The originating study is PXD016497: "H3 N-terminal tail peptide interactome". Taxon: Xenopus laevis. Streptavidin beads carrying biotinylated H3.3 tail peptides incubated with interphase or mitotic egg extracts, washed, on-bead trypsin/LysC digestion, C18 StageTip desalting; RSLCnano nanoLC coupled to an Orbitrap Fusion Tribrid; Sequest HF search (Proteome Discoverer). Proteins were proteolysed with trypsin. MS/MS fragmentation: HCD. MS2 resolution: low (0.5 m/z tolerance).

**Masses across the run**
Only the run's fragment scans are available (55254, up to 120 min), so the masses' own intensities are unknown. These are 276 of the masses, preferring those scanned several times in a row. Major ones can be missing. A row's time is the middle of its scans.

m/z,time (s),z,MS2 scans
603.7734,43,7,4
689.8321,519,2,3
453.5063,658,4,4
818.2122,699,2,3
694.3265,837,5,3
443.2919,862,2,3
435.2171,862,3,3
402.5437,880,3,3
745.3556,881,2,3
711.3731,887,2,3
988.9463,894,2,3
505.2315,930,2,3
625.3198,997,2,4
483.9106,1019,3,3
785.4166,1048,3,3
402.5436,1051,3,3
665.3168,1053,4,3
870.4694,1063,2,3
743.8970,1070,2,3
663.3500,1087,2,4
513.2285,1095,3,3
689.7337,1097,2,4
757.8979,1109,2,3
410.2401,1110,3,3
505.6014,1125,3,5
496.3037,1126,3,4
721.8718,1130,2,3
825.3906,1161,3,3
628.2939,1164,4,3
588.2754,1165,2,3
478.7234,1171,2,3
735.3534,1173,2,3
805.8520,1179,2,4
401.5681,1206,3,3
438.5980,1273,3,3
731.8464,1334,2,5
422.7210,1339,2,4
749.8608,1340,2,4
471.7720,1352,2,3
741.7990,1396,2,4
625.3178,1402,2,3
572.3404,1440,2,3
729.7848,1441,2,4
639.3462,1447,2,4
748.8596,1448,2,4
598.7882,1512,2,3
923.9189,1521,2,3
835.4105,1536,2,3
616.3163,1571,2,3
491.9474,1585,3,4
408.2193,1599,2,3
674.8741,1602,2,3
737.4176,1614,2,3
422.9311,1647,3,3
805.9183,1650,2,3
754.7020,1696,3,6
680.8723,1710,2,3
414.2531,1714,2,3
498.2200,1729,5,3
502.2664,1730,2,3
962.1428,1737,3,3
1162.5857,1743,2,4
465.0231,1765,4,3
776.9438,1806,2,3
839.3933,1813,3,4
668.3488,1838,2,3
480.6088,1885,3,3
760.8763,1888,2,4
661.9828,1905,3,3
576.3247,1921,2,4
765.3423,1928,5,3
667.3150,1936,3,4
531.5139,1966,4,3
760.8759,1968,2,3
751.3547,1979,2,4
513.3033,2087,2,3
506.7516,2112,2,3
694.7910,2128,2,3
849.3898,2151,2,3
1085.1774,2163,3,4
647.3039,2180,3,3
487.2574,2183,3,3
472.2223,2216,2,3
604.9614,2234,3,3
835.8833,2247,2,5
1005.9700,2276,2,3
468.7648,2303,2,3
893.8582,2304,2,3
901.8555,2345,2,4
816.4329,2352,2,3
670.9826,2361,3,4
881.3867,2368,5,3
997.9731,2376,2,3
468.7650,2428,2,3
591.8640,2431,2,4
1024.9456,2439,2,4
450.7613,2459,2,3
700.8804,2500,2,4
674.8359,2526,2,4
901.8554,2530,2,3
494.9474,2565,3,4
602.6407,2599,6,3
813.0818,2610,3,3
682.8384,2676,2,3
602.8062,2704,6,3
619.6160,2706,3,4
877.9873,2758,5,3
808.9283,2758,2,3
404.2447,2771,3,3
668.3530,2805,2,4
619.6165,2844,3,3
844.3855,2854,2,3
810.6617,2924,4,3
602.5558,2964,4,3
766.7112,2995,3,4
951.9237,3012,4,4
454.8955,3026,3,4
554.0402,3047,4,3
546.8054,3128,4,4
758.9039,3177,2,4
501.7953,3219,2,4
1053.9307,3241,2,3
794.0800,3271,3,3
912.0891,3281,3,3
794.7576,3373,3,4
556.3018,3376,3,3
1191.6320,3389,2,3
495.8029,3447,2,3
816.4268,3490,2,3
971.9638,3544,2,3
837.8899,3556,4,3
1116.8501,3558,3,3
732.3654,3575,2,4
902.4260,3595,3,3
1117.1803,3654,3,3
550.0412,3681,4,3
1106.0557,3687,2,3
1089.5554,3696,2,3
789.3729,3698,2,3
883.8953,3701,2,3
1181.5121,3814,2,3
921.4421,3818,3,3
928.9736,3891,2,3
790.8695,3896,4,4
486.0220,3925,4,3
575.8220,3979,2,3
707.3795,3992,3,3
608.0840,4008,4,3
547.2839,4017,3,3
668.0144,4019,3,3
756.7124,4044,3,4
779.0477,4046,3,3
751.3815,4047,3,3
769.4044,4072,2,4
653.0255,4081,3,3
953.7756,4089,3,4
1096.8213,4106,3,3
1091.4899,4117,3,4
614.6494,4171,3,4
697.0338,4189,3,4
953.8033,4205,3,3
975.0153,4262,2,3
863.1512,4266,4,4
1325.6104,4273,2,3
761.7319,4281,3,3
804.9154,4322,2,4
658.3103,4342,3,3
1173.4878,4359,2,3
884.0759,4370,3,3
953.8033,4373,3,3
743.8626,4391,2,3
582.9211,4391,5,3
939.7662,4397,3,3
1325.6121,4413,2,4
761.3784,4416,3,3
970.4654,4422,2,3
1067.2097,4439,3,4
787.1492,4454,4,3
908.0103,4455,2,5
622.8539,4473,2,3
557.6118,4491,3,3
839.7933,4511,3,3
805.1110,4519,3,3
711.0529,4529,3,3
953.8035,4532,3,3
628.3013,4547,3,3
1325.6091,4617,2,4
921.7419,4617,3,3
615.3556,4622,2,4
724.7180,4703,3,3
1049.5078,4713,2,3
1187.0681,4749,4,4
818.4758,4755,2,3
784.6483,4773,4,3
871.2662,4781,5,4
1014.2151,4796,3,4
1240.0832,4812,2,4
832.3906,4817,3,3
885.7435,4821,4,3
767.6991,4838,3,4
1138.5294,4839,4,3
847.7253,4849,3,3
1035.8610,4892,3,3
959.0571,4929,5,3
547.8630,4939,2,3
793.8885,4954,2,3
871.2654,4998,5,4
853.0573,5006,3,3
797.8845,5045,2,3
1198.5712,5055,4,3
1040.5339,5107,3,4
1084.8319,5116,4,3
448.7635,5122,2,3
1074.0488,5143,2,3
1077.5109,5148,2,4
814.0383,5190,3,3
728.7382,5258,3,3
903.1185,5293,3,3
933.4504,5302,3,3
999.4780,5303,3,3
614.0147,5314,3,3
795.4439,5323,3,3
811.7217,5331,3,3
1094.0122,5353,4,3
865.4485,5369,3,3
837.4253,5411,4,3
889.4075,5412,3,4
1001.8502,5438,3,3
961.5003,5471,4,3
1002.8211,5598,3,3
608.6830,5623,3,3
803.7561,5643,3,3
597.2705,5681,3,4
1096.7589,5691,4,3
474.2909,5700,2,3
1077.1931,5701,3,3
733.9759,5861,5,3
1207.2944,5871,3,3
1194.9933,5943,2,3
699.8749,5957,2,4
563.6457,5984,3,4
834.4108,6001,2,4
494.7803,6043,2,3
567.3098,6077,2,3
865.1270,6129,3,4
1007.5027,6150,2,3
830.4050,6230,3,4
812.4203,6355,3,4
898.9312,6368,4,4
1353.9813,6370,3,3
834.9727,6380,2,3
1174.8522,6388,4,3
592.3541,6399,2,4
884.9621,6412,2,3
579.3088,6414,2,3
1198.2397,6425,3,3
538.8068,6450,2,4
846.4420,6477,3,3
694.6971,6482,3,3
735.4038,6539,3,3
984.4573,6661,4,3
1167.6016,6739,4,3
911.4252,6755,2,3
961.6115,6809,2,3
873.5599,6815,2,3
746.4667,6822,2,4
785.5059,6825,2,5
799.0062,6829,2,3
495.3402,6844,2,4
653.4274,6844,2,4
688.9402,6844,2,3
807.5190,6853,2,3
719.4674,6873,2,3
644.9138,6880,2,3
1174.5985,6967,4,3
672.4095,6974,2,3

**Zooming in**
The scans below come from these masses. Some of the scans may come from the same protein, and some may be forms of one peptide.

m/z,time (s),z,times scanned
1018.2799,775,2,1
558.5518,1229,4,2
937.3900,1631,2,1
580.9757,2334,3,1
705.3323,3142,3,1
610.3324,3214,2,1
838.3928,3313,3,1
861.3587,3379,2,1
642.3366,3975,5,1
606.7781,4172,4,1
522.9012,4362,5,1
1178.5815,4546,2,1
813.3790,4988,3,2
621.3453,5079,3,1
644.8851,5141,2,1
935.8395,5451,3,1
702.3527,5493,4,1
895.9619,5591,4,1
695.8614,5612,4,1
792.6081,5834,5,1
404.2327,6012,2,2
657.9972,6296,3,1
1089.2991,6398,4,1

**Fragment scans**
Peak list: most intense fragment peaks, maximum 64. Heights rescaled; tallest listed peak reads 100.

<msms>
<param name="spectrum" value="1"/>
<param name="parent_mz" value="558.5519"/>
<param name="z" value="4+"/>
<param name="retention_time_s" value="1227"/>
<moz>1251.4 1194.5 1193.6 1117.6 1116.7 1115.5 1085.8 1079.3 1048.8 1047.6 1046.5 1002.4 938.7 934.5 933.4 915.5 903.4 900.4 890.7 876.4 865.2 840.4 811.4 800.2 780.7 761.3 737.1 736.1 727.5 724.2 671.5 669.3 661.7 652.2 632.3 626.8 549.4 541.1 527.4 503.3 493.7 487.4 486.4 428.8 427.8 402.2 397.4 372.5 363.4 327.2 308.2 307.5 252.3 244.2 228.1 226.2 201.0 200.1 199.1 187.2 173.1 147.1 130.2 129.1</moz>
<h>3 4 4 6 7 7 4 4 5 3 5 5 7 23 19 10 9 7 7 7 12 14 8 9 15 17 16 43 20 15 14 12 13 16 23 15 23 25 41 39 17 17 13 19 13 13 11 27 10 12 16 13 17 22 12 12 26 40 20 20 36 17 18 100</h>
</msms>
Explained peaks: 147.1: y1+ +K, 402.2: y3+ +VR, 503.3: y4+ +T, 252.3: y4++, 632.3: y5+ +E, 761.3: y6+ +E, 876.4: y7+ +D, 933.4: y8+ +G, 1046.5: y9+ +L, 1193.6: y10+ +F, 661.7: y11++ +Q, 938.7: y16++, 1002.4: y17++ +K, 228.1: b2+ +NL, 736.1: b13++, 865.2: b15++ +EE, 129.1: y1-H2O+, 200.1: a2+, 915.5: b16++ or y8-H2O+, 1047.6: y9+ iso1, 1194.5: y10+ iso1
Candidate sequences: {"NLKPTKPMQFLGDEETVRK": "99%"}
Source protein: Phosphoglycerate mutase (pgam1.S, Q6AZP8)

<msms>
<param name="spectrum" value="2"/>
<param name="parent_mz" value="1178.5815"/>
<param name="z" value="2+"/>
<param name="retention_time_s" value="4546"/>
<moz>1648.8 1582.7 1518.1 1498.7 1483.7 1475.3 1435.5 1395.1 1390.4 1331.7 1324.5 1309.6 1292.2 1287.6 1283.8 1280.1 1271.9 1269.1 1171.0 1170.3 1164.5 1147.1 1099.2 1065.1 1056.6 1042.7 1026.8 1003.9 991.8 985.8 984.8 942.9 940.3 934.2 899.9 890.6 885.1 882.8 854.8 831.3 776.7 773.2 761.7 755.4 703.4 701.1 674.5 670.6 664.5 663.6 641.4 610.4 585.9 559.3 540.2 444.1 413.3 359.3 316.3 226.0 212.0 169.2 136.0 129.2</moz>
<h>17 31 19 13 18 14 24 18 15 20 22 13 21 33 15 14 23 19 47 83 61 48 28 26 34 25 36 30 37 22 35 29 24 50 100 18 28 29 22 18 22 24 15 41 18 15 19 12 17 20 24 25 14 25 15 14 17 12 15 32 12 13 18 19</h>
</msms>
Explained peaks: -
Candidate sequences: no peptide assigned

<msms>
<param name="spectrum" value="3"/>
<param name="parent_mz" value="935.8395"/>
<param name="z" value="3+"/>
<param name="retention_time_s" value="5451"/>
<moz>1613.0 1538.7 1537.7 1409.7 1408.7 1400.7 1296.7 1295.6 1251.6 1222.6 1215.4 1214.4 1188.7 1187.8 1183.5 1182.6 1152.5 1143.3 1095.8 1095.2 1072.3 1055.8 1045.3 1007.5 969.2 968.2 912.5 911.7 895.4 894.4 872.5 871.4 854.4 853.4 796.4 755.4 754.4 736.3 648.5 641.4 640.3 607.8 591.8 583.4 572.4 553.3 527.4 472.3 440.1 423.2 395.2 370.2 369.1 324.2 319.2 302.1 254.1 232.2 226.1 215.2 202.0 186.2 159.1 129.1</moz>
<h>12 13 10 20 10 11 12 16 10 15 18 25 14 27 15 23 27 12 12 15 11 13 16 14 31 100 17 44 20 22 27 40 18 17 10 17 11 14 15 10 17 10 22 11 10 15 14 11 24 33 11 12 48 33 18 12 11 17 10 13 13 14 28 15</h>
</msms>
Explained peaks: 232.2: y2+ +NV, 319.2: y3+ +S, 871.4: y9+, 324.2: b3+ +VSH, 423.2: b4+ +V, 527.4: b12++, 1182.6: b13+ +E, 591.8: b13++, 1295.6: b14+ +L, 648.5: b14++, 1408.7: b15+ +L, 1537.7: b16+ +E, 911.7: b19++ +GKV, 968.2: b20++ +L, 1045.3: b22++ +PG, 1152.5: b24++ +VD, 1187.8: b25++ +A, 215.2: y2-NH3+, 302.1: y3-NH3+, 854.4: y9-NH3+, 1007.5: b21-H2O++, 1143.3: b24-H2O++, 159.1: a2+, 754.4: a9+, 872.5: y9+ iso1, 1183.5: b13+ iso1, 1296.7: b14+ iso1
Candidate sequences: {"VSHVSTGGGASLELLEGKVLPGVDALSNV": "99%"}
Source protein: Phosphoglycerate kinase (pgk1.L, Q6DD48)

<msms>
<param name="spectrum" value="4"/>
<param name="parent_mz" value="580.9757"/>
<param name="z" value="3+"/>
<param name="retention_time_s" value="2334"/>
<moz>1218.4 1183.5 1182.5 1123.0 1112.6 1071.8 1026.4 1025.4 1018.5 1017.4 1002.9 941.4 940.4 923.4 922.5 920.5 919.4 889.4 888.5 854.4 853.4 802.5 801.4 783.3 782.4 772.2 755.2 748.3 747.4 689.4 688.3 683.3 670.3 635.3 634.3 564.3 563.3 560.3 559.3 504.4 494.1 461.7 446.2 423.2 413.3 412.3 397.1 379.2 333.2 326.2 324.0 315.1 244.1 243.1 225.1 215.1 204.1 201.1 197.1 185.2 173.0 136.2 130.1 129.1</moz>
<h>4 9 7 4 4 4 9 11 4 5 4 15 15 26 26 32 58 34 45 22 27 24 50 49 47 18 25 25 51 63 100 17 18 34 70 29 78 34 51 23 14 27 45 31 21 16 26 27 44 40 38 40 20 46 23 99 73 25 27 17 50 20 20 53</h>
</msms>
Relative to scan 3, the neutral mass is about 1064.59 Da lighter. Shared peaks include scan 3's b3+, b4+ and b13+.
Explained peaks: 204.1: y2+ +GK, 333.2: y3+ +E, 446.2: y4+ +L, 559.3: y5+ +L, 688.3: y6+ +E, 801.4: y7+ +L, 888.5: y8+ +S, 324.0: b3+ +VSH, 423.2: b4+ +V, 782.4: b9+, 853.4: b10+ +A, 940.4: b11+ +S, 1182.5: b13+ +LE, 129.1: y1-H2O+, 670.3: y6-H2O+, 1112.6: y12-H2O+, 461.7: b11-H2O++, 802.5: y7+ iso1
Candidate sequences: {"VSHVSTGGGASLELLEGK": "99%"}
Source protein: Phosphoglycerate kinase (pgk1.L, Q6DD48)

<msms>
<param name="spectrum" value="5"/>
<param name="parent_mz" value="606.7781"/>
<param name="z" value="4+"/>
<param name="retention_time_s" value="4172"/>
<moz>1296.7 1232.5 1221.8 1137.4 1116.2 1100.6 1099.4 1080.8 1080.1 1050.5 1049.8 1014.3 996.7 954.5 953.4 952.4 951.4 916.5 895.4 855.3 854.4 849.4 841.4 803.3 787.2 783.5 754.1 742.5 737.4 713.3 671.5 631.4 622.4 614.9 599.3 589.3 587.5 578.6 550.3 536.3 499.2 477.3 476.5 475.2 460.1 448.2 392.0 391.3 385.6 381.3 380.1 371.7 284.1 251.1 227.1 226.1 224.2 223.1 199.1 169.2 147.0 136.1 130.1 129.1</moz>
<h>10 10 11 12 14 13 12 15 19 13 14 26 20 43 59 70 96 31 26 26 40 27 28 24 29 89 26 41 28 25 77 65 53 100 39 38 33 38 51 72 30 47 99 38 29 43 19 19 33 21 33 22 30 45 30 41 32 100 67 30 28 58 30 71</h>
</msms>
Explained peaks: 147.0: y1+ +K, 783.5: y7+, 854.4: y8+ +A, 951.4: y9+ +P, 284.1: b4++, 895.4: b7+ +ITN, 1099.4: b9+ +GF, 550.3: b9++, 614.9: b10++ +E, 129.1: y1-H2O+, 391.3: b6++ or y3+, 136.1: immonium Y, 855.3: y8+ iso1
Candidate sequences: {"YHEHITNGFENMPAGFMGMLK": "99%"}
Source protein: Prostaglandin reductase 1 (XELAEV_18006685mg, A0A974I3R1)

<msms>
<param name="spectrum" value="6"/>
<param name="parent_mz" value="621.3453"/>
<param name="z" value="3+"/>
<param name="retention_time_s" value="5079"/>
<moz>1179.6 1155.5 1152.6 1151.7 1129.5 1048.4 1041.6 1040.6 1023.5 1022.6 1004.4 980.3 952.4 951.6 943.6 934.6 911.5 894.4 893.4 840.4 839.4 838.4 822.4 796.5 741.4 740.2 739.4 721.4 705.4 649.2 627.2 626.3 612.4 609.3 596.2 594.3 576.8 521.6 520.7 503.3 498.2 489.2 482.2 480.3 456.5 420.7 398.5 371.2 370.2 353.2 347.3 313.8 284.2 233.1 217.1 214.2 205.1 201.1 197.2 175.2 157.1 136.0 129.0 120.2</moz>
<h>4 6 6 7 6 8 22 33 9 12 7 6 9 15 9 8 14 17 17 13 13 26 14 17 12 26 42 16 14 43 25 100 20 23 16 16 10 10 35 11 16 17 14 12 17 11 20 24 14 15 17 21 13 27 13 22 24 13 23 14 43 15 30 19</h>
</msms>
Explained peaks: 284.2: y2+ +HK, 626.3: y5+ +PMN, 313.8: y5++, 739.4: y6+ +L, 838.4: y7+ +V, 951.6: y8+ +I, 1022.6: y9+ +A, 1151.7: y10+ +E, 576.8: y10++, 370.2: b3+ +QIQ, 612.4: b5+ +EL, 911.5: b8+ +VEA, 456.5: b8++, 129.0: y1-H2O+, 609.3: y5-NH3+, 721.4: y6-H2O+, 934.6: y8-NH3+, 353.2: b3-NH3+, 482.2: b4-NH3+, 594.3: b5-H2O+, 822.4: b7-H2O+, 214.2: a2+, 627.2: y5+ iso1, 839.4: y7+ iso1, 952.4: y8+ iso1, 1023.5: y9+ iso1, 1152.6: y10+ iso1
Candidate sequences: {"QIQELVEAIVLPMNHK": "99%"}
Source protein: 26S proteasome regulatory subunit 6A-A (psmc3-a, O42587) (or a close relative)

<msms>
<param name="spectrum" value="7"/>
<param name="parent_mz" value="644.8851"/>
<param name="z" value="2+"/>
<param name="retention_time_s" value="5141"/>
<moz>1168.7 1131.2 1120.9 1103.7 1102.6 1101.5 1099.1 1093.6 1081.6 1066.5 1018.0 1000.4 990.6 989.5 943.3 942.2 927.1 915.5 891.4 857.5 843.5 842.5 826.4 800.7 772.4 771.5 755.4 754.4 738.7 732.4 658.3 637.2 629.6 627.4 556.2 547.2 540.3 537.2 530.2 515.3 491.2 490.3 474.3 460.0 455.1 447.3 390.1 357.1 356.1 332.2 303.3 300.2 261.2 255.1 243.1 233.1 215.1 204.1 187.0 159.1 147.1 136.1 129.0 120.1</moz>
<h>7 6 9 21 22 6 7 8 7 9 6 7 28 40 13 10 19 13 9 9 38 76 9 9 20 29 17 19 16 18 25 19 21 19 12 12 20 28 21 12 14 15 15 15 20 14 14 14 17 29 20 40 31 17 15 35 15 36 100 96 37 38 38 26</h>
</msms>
Explained peaks: 147.1: y1+ +K, 204.1: y2+ +G, 303.3: y3+ +V, 530.2: y5+ +NL, 658.3: y6+ +Q, 771.5: y7+ +I, 842.5: y8+ +A, 989.5: y9+ +F, 1102.6: y10+ +L, 187.0: b2+ +SV, 300.2: b3+ +L, 447.3: b4+ +F, 129.0: y1-H2O+, 754.4: y7-NH3+, 159.1: a2+, 490.3: a5+, 120.1: immonium F, 843.5: y8+ iso1, 990.6: y9+ iso1
Candidate sequences: {"SVLFAIQNLVGK": "99%"}
Source protein: Midasin (XELAEV_18027277mg, A0A974HJW6)

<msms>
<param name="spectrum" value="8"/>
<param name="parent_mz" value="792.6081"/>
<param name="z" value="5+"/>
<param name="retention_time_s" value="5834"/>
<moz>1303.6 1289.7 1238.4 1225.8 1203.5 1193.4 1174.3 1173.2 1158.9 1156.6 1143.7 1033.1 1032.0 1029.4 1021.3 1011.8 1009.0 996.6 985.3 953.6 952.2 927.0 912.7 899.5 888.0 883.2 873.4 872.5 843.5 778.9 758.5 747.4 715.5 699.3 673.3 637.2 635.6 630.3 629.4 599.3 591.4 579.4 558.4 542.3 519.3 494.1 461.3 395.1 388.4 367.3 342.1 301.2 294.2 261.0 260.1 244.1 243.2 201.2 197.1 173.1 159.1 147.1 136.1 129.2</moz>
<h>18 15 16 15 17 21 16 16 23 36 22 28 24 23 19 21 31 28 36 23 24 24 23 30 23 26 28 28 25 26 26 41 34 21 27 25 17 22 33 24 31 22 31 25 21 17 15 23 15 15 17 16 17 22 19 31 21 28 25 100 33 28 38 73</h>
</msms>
Explained peaks: 147.1: y1+ +K, 260.1: y2+ +L, 388.4: y3+ +Q, 558.4: y5+ +GL, 629.4: y6+ +A, 758.5: y7+ +E, 872.5: y8+ +N, 843.5: y15++, 1156.6: y30+++, 395.1: b4+, 591.4: b6+ +PV, 952.2: b17++, 1009.0: b18++ +N, 673.3: b18+++, 129.2: y1-H2O+, 243.2: y2-NH3+, 159.1: immonium W
Candidate sequences: {"VASHPVLSHDDIFHSFLNQESGWKELLNEAGLQLK": "99%"}
Source protein: PX domain-containing protein (XELAEV_18044348mg, A0A974BYJ3)

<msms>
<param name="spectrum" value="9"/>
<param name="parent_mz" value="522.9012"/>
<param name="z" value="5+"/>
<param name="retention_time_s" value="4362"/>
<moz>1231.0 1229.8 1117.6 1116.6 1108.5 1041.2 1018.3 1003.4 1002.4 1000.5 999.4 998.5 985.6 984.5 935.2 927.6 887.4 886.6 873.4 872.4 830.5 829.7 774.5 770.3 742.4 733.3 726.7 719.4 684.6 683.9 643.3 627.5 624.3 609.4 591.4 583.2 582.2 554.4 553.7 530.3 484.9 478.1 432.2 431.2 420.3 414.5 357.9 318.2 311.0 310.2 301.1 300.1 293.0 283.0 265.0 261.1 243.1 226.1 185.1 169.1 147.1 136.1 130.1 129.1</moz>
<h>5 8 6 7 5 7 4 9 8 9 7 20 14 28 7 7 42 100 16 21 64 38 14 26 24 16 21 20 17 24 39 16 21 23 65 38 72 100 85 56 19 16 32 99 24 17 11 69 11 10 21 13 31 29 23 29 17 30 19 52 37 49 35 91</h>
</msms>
Explained peaks: 147.1: y1+ +K, 261.1: y2+ +N, 318.2: y3+ +G, 431.2: y4+ +L, 530.3: y5+ +V, 643.3: y6+ +L, 742.4: y7+ +V, 420.3: y8++ +P, 293.0: b2+ +YE, 770.3: b6+, 998.5: b8+ +LD, 733.3: b12++, 829.7: b14++ +HG, 553.7: b14+++, 886.6: b15++ +I, 591.4: b15+++, 935.2: b16++ +P, 984.5: b17++ +V, 1041.2: b18++ +L, 129.1: y1-H2O+, 243.1: y2-H2O+, 300.1: y3-H2O+, 301.1: y3-NH3+, 1108.5: b9-H2O+, 265.0: a2+, 136.1: immonium Y, 432.2: y4+ iso1, 999.4: b8+ iso1
Candidate sequences: {"YELHNLLDKPQLHGIPVLVLGNK": "99%"}
Source protein: MGC114718 protein (arl10b.L, Q52KX1)

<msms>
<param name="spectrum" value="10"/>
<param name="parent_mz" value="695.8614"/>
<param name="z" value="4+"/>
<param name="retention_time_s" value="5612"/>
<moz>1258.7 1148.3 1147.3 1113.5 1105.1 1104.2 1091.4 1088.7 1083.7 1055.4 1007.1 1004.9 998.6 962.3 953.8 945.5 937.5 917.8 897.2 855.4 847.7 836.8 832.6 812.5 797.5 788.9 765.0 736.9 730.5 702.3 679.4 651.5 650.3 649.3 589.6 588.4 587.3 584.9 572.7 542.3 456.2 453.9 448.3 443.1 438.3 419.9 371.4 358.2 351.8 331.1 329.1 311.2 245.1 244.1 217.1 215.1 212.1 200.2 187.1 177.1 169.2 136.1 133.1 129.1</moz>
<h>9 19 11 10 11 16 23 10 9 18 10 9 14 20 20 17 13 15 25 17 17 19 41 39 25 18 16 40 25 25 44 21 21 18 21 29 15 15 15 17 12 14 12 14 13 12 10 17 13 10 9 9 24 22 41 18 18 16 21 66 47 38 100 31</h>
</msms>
Explained peaks: 702.3: y6+, 351.8: y6++, 832.6: y14++, 897.2: y15++ +E, 953.8: y16++ +I, 1104.2: y19++ +PGF, 245.1: b2+ +LM, 358.2: b3+ +I, 1088.7: b19++, 129.1: y1-H2O+, 217.1: a2+, 587.3: y5-H2O+ or y10++, 136.1: immonium Y
Candidate sequences: {"LMIESPGFIEYIVDRTVDPNKESK": "90%"}
Source protein: 26S proteasome non-ATPase regulatory subunit 5 (XELAEV_18038342mg, A0A974C5H0)

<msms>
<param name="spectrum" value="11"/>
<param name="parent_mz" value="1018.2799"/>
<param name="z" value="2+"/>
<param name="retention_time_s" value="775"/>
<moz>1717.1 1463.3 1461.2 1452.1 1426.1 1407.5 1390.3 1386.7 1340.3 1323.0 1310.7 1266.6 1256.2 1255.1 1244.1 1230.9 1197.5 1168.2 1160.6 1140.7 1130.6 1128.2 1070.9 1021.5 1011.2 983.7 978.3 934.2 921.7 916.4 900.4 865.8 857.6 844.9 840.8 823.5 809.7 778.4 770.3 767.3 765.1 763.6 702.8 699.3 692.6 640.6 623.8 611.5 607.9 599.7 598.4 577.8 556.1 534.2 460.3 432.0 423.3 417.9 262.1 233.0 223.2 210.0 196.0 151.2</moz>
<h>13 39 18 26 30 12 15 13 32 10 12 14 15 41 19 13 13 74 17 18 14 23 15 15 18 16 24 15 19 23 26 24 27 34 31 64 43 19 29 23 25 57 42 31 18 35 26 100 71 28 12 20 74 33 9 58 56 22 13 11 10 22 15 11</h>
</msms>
Explained peaks: -
Candidate sequences: unassigned

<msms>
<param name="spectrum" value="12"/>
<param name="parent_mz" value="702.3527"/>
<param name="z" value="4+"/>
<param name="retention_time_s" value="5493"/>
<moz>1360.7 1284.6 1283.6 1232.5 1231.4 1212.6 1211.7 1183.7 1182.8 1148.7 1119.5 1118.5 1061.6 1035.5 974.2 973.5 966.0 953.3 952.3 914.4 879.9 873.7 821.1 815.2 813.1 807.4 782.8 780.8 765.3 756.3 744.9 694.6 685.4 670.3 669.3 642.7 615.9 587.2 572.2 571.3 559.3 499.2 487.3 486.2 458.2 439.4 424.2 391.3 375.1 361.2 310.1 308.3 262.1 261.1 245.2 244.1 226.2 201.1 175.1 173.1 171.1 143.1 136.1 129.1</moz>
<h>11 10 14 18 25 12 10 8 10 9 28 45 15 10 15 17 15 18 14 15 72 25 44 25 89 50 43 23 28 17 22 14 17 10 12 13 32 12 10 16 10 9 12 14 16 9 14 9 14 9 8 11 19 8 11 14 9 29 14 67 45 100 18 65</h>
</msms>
Explained peaks: 310.1: y2+ +YK, 424.2: y3+ +N, 571.3: y4+ +F, 914.4: y7+ +DEV, 1061.6: y8+ +F, 1118.5: y9+ +G, 1231.4: y10+ +I, 1360.7: y11+ +E, 744.9: y12++ +K, 1182.8: y20++, 879.9: y24+++, 171.1: b2+ +AV, 873.7: b18++, 129.1: y1-H2O+, 143.1: a2+, 136.1: immonium Y, 1119.5: y9+ iso1, 1232.5: y10+ iso1
Candidate sequences: {"AVGSAGSDDKLGFLKEIGFDEVFNYK": "99%"}
Source protein: Prostaglandin reductase 1 (XELAEV_18006685mg, A0A974I3R1)

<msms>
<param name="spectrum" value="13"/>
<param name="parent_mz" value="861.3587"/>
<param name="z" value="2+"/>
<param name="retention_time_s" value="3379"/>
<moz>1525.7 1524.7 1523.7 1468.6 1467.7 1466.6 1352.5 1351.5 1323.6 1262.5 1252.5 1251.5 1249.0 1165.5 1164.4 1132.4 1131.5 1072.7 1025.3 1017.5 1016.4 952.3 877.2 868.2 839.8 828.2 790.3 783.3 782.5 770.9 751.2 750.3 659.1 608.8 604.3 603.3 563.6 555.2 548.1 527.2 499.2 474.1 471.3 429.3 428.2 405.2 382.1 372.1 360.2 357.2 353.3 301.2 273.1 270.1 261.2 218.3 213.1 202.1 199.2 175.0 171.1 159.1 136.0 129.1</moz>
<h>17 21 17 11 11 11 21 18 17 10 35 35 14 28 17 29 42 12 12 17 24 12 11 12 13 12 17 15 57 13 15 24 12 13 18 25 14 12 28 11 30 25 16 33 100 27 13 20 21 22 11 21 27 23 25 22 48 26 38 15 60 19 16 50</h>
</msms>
Explained peaks: 261.2: y3+ +GGK, 360.2: y4+ +V, 474.1: y5+ +N, 603.3: y6+ +E, 750.3: y7+ +F, 1016.4: y9+ +CY, 1131.5: y10+ +D, 1351.5: y12+ +GY, 1466.6: y13+ +D, 782.5: y14++ +P, 159.1: b2+ +AS, 428.2: b5+ +PDG, 129.1: y1-H2O+, 136.0: immonium Y, 429.3: b5+ iso1, 751.2: y7+ iso1, 1017.5: y9+ iso1, 1132.4: y10+ iso1, 1467.7: y13+ iso1
Candidate sequences: {"ASPDGYDCYFENVGGK": "99%"}
Source protein: Prostaglandin reductase 1 (XELAEV_18006685mg, A0A974I3R1)

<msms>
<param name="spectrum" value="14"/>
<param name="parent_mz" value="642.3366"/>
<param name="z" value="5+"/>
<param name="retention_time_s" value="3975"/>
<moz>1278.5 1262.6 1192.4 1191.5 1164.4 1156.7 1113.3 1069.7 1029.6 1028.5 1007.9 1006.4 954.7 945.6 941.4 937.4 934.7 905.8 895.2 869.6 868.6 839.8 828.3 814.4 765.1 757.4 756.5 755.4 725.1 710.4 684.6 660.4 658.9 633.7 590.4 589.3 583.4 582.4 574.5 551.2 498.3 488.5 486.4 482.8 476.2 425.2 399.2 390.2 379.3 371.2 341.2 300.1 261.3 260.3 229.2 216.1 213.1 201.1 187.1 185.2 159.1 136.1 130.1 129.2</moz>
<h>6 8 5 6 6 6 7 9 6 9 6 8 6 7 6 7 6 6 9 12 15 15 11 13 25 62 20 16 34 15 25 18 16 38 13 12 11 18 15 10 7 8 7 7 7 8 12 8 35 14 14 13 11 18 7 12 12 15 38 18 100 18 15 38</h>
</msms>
Explained peaks: 260.3: y2+ +LK, 589.3: y5+ +AEE, 660.4: y6+ +A, 757.4: y7+ +P, 379.3: y7++, 828.3: y8+ +A, 941.4: y9+ +L, 1028.5: y10+ +S, 1191.5: y11+ +Y, 710.4: y20+++, 937.4: y26+++, 187.1: b2+ +SV, 399.2: b4+ +VL, 725.1: b14++, 129.2: y1-H2O+, 159.1: a2+, 371.2: y3-H2O+ or a4+, 136.1: immonium Y, 1029.6: y10+ iso1, 1192.4: y11+ iso1
Candidate sequences: {"SVVLMSHLGRPDGVPMPDKYSLAPAAEELK": "90%"}
Source protein: Phosphoglycerate kinase (pgk1.L, Q6DD48)

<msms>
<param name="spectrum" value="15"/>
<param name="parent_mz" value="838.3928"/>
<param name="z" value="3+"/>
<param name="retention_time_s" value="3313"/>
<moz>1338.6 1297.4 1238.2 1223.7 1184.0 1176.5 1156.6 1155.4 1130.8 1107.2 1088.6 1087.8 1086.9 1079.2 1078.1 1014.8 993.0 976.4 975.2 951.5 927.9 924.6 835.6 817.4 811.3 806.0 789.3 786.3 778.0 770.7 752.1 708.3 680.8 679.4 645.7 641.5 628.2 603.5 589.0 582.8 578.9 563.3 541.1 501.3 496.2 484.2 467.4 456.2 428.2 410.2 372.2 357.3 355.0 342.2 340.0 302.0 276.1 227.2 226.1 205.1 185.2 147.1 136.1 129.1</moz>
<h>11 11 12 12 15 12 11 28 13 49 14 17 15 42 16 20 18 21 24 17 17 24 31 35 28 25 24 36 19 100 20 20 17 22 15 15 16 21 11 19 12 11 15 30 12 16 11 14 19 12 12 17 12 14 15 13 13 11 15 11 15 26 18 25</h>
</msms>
Explained peaks: 147.1: y1+ +K, 276.1: y2+ +E, 501.3: y4+ +PQ, 578.9: y9++, 786.3: y13++, 835.6: y14++ +V, 927.9: y16++ +AL, 1078.1: y19++ +GDE, 1155.4: y21++ +PG, 770.7: y21+++, 205.1: b2+ +M[Oxidation]G, 302.0: b3+ +P, 679.4: b14++, 806.0: b16++ +PR, 129.1: y1-H2O+, 484.2: y4-NH3+, 1184.0: b22++ or y22++
Candidate sequences: {"M[Oxidation]GPGGDEALVGEEVPRDWTPQEK": "99%"}
Source protein: Programmed cell death protein 4 (MGC69154, A0A8J1LID9)

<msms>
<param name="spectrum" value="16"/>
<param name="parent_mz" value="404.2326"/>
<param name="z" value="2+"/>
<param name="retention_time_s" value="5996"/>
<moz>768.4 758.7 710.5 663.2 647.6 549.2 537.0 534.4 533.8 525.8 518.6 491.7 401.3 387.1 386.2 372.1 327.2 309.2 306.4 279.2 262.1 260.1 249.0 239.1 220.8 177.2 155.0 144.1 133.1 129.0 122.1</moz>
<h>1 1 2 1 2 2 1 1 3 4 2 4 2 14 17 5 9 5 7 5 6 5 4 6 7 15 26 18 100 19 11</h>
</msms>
Explained peaks: -
Candidate sequences: none found

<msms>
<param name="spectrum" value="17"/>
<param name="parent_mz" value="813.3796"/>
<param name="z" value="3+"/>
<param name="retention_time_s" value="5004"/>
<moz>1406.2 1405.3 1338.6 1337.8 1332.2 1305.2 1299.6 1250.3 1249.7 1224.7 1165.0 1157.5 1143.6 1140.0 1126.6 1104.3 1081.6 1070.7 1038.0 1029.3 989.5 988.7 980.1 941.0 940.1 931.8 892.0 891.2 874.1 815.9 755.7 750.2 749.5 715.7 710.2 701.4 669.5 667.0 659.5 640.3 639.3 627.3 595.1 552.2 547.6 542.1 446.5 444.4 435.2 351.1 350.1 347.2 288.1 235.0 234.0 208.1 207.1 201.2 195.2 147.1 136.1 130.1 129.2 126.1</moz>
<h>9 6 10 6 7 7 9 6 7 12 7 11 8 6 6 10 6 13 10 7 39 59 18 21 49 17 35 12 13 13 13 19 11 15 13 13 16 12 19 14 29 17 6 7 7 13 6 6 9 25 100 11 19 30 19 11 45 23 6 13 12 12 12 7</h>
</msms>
Explained peaks: 147.1: y1+ +K, 234.0: y2+ +S, 347.2: y3+ +I, 710.2: y6+ +YSI, 1337.8: y11+, 669.5: y11++, 891.2: y15++, 940.1: y16++ +P, 988.7: y17++ +P, 659.5: y17+++, 235.0: b2+ +SF, 350.1: b3+ +D, 989.5: b17++, 129.2: y1-H2O+, 130.1: y1-NH3+, 639.3: b6-H2O+, 207.1: a2+, 435.2: a4+, 542.1: b5-H2O+ or b10-H2O++, 136.1: immonium Y, 351.1: b3+ iso1, 640.3: b6-H2O+ iso1
Candidate sequences: {"SFDIPPPTMDPDHDYYSIISK": "99%"}
Source protein: Phosphoglycerate mutase (pgam1.S, Q6AZP8)

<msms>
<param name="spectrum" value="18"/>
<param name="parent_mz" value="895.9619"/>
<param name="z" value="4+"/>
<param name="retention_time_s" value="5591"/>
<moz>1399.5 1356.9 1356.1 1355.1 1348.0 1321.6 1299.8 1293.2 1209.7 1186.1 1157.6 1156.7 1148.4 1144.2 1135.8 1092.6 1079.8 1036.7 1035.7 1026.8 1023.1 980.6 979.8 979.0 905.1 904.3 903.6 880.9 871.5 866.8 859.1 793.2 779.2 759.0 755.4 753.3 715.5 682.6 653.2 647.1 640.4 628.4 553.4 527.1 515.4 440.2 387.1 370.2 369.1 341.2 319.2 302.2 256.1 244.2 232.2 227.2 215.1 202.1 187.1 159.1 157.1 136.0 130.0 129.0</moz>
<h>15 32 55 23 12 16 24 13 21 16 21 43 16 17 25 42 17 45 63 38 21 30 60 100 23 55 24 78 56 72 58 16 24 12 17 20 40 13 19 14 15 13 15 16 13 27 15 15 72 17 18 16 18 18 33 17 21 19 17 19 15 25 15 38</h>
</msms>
Explained peaks: 232.2: y2+ +NV, 319.2: y3+ +S, 871.5: y9+, 302.2: b2+ +WD, 647.1: b5+ +TED, 779.2: b15++, 979.0: b19++, 653.2: b19+++, 1035.7: b20++ +L, 1156.7: b22++ +LE, 1355.1: b26++, 215.1: y2-NH3+, 1026.8: b30+++ or b20-H2O++, 1148.4: y24++ or b22-NH3++, 159.1: immonium W
Candidate sequences: {"WDTEDKVSHVSTGGGASLELLEGKVLPGVDALSNV isolated at M+1": "90%"}
Source protein: Phosphoglycerate kinase (pgk1.L, Q6DD48)

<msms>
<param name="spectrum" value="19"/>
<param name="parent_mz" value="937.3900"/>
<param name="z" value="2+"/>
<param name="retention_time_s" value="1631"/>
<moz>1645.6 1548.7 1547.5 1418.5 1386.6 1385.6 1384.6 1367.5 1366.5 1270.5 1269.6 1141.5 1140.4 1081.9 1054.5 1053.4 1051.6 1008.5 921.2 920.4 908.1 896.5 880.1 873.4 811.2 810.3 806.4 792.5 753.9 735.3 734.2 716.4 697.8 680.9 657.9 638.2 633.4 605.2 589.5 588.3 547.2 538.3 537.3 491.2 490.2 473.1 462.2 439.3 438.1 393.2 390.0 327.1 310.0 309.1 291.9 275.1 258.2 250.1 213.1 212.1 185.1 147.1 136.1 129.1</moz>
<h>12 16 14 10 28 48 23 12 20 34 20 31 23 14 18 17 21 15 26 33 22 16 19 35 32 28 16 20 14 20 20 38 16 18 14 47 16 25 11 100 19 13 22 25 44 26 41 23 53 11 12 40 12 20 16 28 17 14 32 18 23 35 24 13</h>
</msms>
Explained peaks: 147.1: y1+ +K, 275.1: y2+ +Q, 438.1: y3+ +Y, 537.3: y4+ +V, 638.2: y5+ +T, 810.3: y7+ +GD, 1053.4: y9+ +DQ, 1140.4: y10+ +S, 1269.6: y11+ +E, 1384.6: y12+ +D, 880.1: y15++ +PNY, 213.1: b2+ +DP, 327.1: b3+ +N, 490.2: b4+ +Y, 605.2: b5+ +D, 734.2: b6+ +E, 129.1: y1-H2O+, 258.2: y2-NH3+, 1366.5: y12-H2O+, 309.1: b3-H2O+, 473.1: b4-NH3+, 716.4: b6-H2O+, 1418.5: b13-H2O+, 185.1: a2+, 462.2: a4+, 136.1: immonium Y, 1367.5: y12-H2O+ iso1
Candidate sequences: {"DPNYDESDQGDTVYQK": "99%"}
Source protein: Programmed cell death protein 4 (MGC69154, A0A8J1LID9)

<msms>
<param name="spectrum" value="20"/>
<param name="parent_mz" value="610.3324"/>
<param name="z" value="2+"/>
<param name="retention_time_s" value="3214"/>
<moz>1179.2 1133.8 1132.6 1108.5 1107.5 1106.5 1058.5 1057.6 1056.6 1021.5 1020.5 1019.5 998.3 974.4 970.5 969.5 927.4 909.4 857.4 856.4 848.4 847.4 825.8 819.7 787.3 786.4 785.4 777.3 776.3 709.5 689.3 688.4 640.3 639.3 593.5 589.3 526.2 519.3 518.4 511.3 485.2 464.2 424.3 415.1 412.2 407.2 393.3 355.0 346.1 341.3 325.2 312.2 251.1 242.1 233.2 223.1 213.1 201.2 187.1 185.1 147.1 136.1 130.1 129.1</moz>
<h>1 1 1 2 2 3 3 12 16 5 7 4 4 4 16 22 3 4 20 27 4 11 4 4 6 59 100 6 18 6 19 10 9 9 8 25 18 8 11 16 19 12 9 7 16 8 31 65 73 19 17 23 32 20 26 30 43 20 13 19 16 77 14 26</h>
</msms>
Explained peaks: 147.1: y1+ +K, 518.4: y4+ +EEL, 589.3: y5+ +A, 688.4: y6+ +V, 785.4: y7+ +P, 393.3: y7++, 856.4: y8+ +A, 969.5: y9+ +L, 485.2: y9++, 1056.6: y10+ +S, 251.1: b2+ +YS, 129.1: y1-H2O+, 242.1: y2-H2O+, 233.2: b2-H2O+, 346.1: b3-H2O+, 223.1: a2+, 407.2: a4+, 786.4: y7+ iso1, 970.5: y9+ iso1, 1057.6: y10+ iso1
Candidate sequences: {"YSLAPVAEELK": "99%"}
Source protein: a variant or close relative of Phosphoglycerate kinase (pgk1.L, Q6DD48)

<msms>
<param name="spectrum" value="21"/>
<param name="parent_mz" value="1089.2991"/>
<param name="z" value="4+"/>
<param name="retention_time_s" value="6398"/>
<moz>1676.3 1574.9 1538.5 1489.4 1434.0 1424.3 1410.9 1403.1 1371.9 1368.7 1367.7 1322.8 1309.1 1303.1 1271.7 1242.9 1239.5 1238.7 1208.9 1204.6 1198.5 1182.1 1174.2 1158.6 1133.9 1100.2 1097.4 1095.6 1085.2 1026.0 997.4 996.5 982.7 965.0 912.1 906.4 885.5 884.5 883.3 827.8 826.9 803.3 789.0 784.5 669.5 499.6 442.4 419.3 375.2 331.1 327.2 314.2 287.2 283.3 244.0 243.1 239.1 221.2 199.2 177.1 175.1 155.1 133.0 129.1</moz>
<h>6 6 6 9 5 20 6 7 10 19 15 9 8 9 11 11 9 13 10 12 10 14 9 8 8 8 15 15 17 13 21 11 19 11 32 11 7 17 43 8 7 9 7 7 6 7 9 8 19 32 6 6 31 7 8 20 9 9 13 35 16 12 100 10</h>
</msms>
Explained peaks: 883.3: y7+, 442.4: y7++, 996.5: y8+ +L, 1095.6: y9+ +V, 1182.1: y20++, 1238.7: y21++ +L, 1158.6: b10+, 826.9: b14++, 997.4: b18++, 789.0: b21+++ +DKQ, 1303.1: b23++ +IQ, 1367.7: b24++ +E, 1424.3: b25++ +L, 1538.5: b27++ +VE, 1026.0: b27+++, 129.1: y1-H2O+, 314.2: b3-H2O+, 175.1: a2+, 803.3: a7+, 912.1: b16++ or b24+++, 884.5: y7+ iso1
Candidate sequences: {"AMEVDERPTEQ[Deamidated]YSDIGGLDKQIQELVEAIVLPMNHKEK": "20%", "AMEVDERPTEQYSDIGGLDKQ[Deamidated]IQELVEAIVLPMNHKEK": "20%", "AMEVDERPTEQYSDIGGLDKQIQELVEAIVLPMNHKEK isolated at M+1": "20%", "AMEVDERPTEQYSDIGGLDKQIQ[Deamidated]ELVEAIVLPMNHKEK": "20%"}
Source protein: 26S proteasome regulatory subunit 6A-A (psmc3-a, O42587) (or a close relative)

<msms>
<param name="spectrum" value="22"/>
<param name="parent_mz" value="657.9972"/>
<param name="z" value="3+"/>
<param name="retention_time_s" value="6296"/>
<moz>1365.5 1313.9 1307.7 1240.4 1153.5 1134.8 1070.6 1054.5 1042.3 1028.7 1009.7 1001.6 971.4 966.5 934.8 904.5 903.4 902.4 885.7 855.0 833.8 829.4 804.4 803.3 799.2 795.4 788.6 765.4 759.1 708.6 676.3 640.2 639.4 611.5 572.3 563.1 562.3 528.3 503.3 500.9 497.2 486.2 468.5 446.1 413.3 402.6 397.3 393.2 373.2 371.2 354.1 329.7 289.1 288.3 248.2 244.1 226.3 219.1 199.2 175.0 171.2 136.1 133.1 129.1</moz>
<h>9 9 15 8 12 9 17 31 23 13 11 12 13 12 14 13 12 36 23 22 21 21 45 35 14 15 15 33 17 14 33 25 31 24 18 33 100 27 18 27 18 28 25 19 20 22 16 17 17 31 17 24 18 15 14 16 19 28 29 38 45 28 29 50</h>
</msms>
Explained peaks: 175.0: y1+ +R, 289.1: y2+ +N, 562.3: y4+ +SW, 803.3: y6+ +QI, 902.4: y7+ +V, 1001.6: y8+ +V, 171.2: b2+ +GL, 371.2: b4+ +AE, 971.4: b9+, 1070.6: b10+ +V, 486.2: b5+ or b9++, 563.1: y4+ iso1, 903.4: y7+ iso1
Candidate sequences: {"GLAEDIENEVVQISWNR": "99%"}
Source protein: 116 kDa U5 small nuclear ribonucleoprotein component (eftud2.S, Q7ZXZ9)

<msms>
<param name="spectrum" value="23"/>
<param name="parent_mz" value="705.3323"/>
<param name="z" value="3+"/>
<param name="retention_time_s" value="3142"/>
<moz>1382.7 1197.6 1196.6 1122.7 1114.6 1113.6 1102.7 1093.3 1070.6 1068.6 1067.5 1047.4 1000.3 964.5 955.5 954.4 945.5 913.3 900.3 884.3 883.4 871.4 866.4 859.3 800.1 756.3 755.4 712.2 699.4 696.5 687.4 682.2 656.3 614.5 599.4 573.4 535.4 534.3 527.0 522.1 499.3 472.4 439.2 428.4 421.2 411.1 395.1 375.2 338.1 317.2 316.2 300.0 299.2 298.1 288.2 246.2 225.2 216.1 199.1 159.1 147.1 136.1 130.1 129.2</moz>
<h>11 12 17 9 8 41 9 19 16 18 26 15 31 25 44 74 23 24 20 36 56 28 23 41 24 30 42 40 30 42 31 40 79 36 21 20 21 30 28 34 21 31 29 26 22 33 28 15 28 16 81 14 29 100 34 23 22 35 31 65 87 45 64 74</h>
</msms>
Explained peaks: 246.2: y2+ +AR, 375.2: y3+ +E, 599.4: y5+ +SH, 656.3: y6+ +G, 755.4: y7+ +V, 883.4: y8+ +Q, 954.4: y9+ +A, 1067.5: y10+ +I, 534.3: y10++, 1196.6: y11+ +E, 1382.7: y13+ +GE, 800.1: y15++ +SE, 964.5: y18++ +ELS, 316.2: b2+ +WE, 395.1: b7++, 1047.4: b9+ +EE, 866.4: y8-NH3+, 298.1: b2-H2O+, 288.2: a2+, 900.3: b8-H2O+ or y17++, 699.4: prec-H2O+++, 159.1: immonium W, 884.3: y8+ iso1, 955.5: y9+ iso1, 1068.6: y10+ iso1, 1197.6: y11+ iso1
Candidate sequences: {"WELSSEGEEIAQVGSHEAR": "99%"}
Source protein: Phenylalanine--tRNA ligase alpha subunit B (farsa-b, Q7SYV0)

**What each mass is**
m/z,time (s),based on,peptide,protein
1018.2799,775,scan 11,not assigned,-
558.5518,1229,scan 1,NLKPTKPMQFLGDEETVRK,pgam1.S
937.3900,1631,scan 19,DPNYDESDQGDTVYQK,Programmed cell death protein 4 (A0A8J1LID9)
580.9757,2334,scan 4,VSHVSTGGGASLELLEGK,pgk1.L
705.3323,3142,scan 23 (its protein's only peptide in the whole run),WELSSEGEEIAQVGSHEAR,farsa-b (rests on one peptide)
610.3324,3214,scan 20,YSLAPVAEELK,a variant or close relative of pgk1.L
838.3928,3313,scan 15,M[Oxidation]GPGGDEALVGEEVPRDWTPQEK,Programmed cell death protein 4 (A0A8J1LID9)
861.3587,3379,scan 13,ASPDGYDCYFENVGGK,Prostaglandin reductase 1 (A0A974I3R1)
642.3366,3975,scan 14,SVVLMSHLGRPDGVPMPDKYSLAPAAEELK,pgk1.L
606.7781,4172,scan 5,YHEHITNGFENMPAGFMGMLK,Prostaglandin reductase 1 (A0A974I3R1)
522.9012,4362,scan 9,YELHNLLDKPQLHGIPVLVLGNK,arl10b.L
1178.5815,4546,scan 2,not assigned,-
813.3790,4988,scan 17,SFDIPPPTMDPDHDYYSIISK,pgam1.S
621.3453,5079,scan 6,QIQELVEAIVLPMNHK,psmc3-a (or a close relative)
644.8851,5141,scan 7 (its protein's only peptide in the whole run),SVLFAIQNLVGK,Midasin (A0A974HJW6) (rests on one peptide)
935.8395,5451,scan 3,VSHVSTGGGASLELLEGKVLPGVDALSNV,pgk1.L
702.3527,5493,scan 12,AVGSAGSDDKLGFLKEIGFDEVFNYK,Prostaglandin reductase 1 (A0A974I3R1)
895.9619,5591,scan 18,WDTEDKVSHVSTGGGASLELLEGKVLPGVDALSNV isolated at M+1,pgk1.L
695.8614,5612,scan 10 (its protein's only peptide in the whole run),LMIESPGFIEYIVDRTVDPNKESK,26S proteasome non-ATPase regulatory subunit 5 (A0A974C5H0) (rests on one peptide)
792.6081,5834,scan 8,VASHPVLSHDDIFHSFLNQESGWKELLNEAGLQLK,PX domain-containing protein (A0A974BYJ3)
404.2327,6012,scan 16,not assigned,-
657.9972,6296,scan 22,GLAEDIENEVVQISWNR,eftud2.S
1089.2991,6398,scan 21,AMEVDERPTEQ[Deamidated]YSDIGGLDKQIQELVEAIVLPMNHKEK (modification uncertain),psmc3-a (or a close relative)

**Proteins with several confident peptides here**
- Scans 1 and 17: 2 peptides of Phosphoglycerate mutase (pgam1.S, Q6AZP8). These scans cover residues 118-138 and 223-241 of its 254 residues.
- Scans 3, 4, 14, 18 and 20: 5 peptides of Phosphoglycerate kinase (pgk1.L, Q6DD48) or of its close relatives.
- Scans 5, 12 and 13: 3 peptides of Prostaglandin reductase 1 (XELAEV_18006685mg, A0A974I3R1). These scans cover residues 183-208, 220-235 and 311-331 of its 342 residues.
- Scans 6 and 21: 2 peptides of 26S proteasome regulatory subunit 6A-A (psmc3-a, O42587). These scans cover residues 158-195 of its 423 residues. Each could also come from a close relative.
- Scans 15 and 19: 2 peptides of Programmed cell death protein 4 (MGC69154, A0A8J1LID9). These scans cover residues 51-73 and 157-172 of its 484 residues.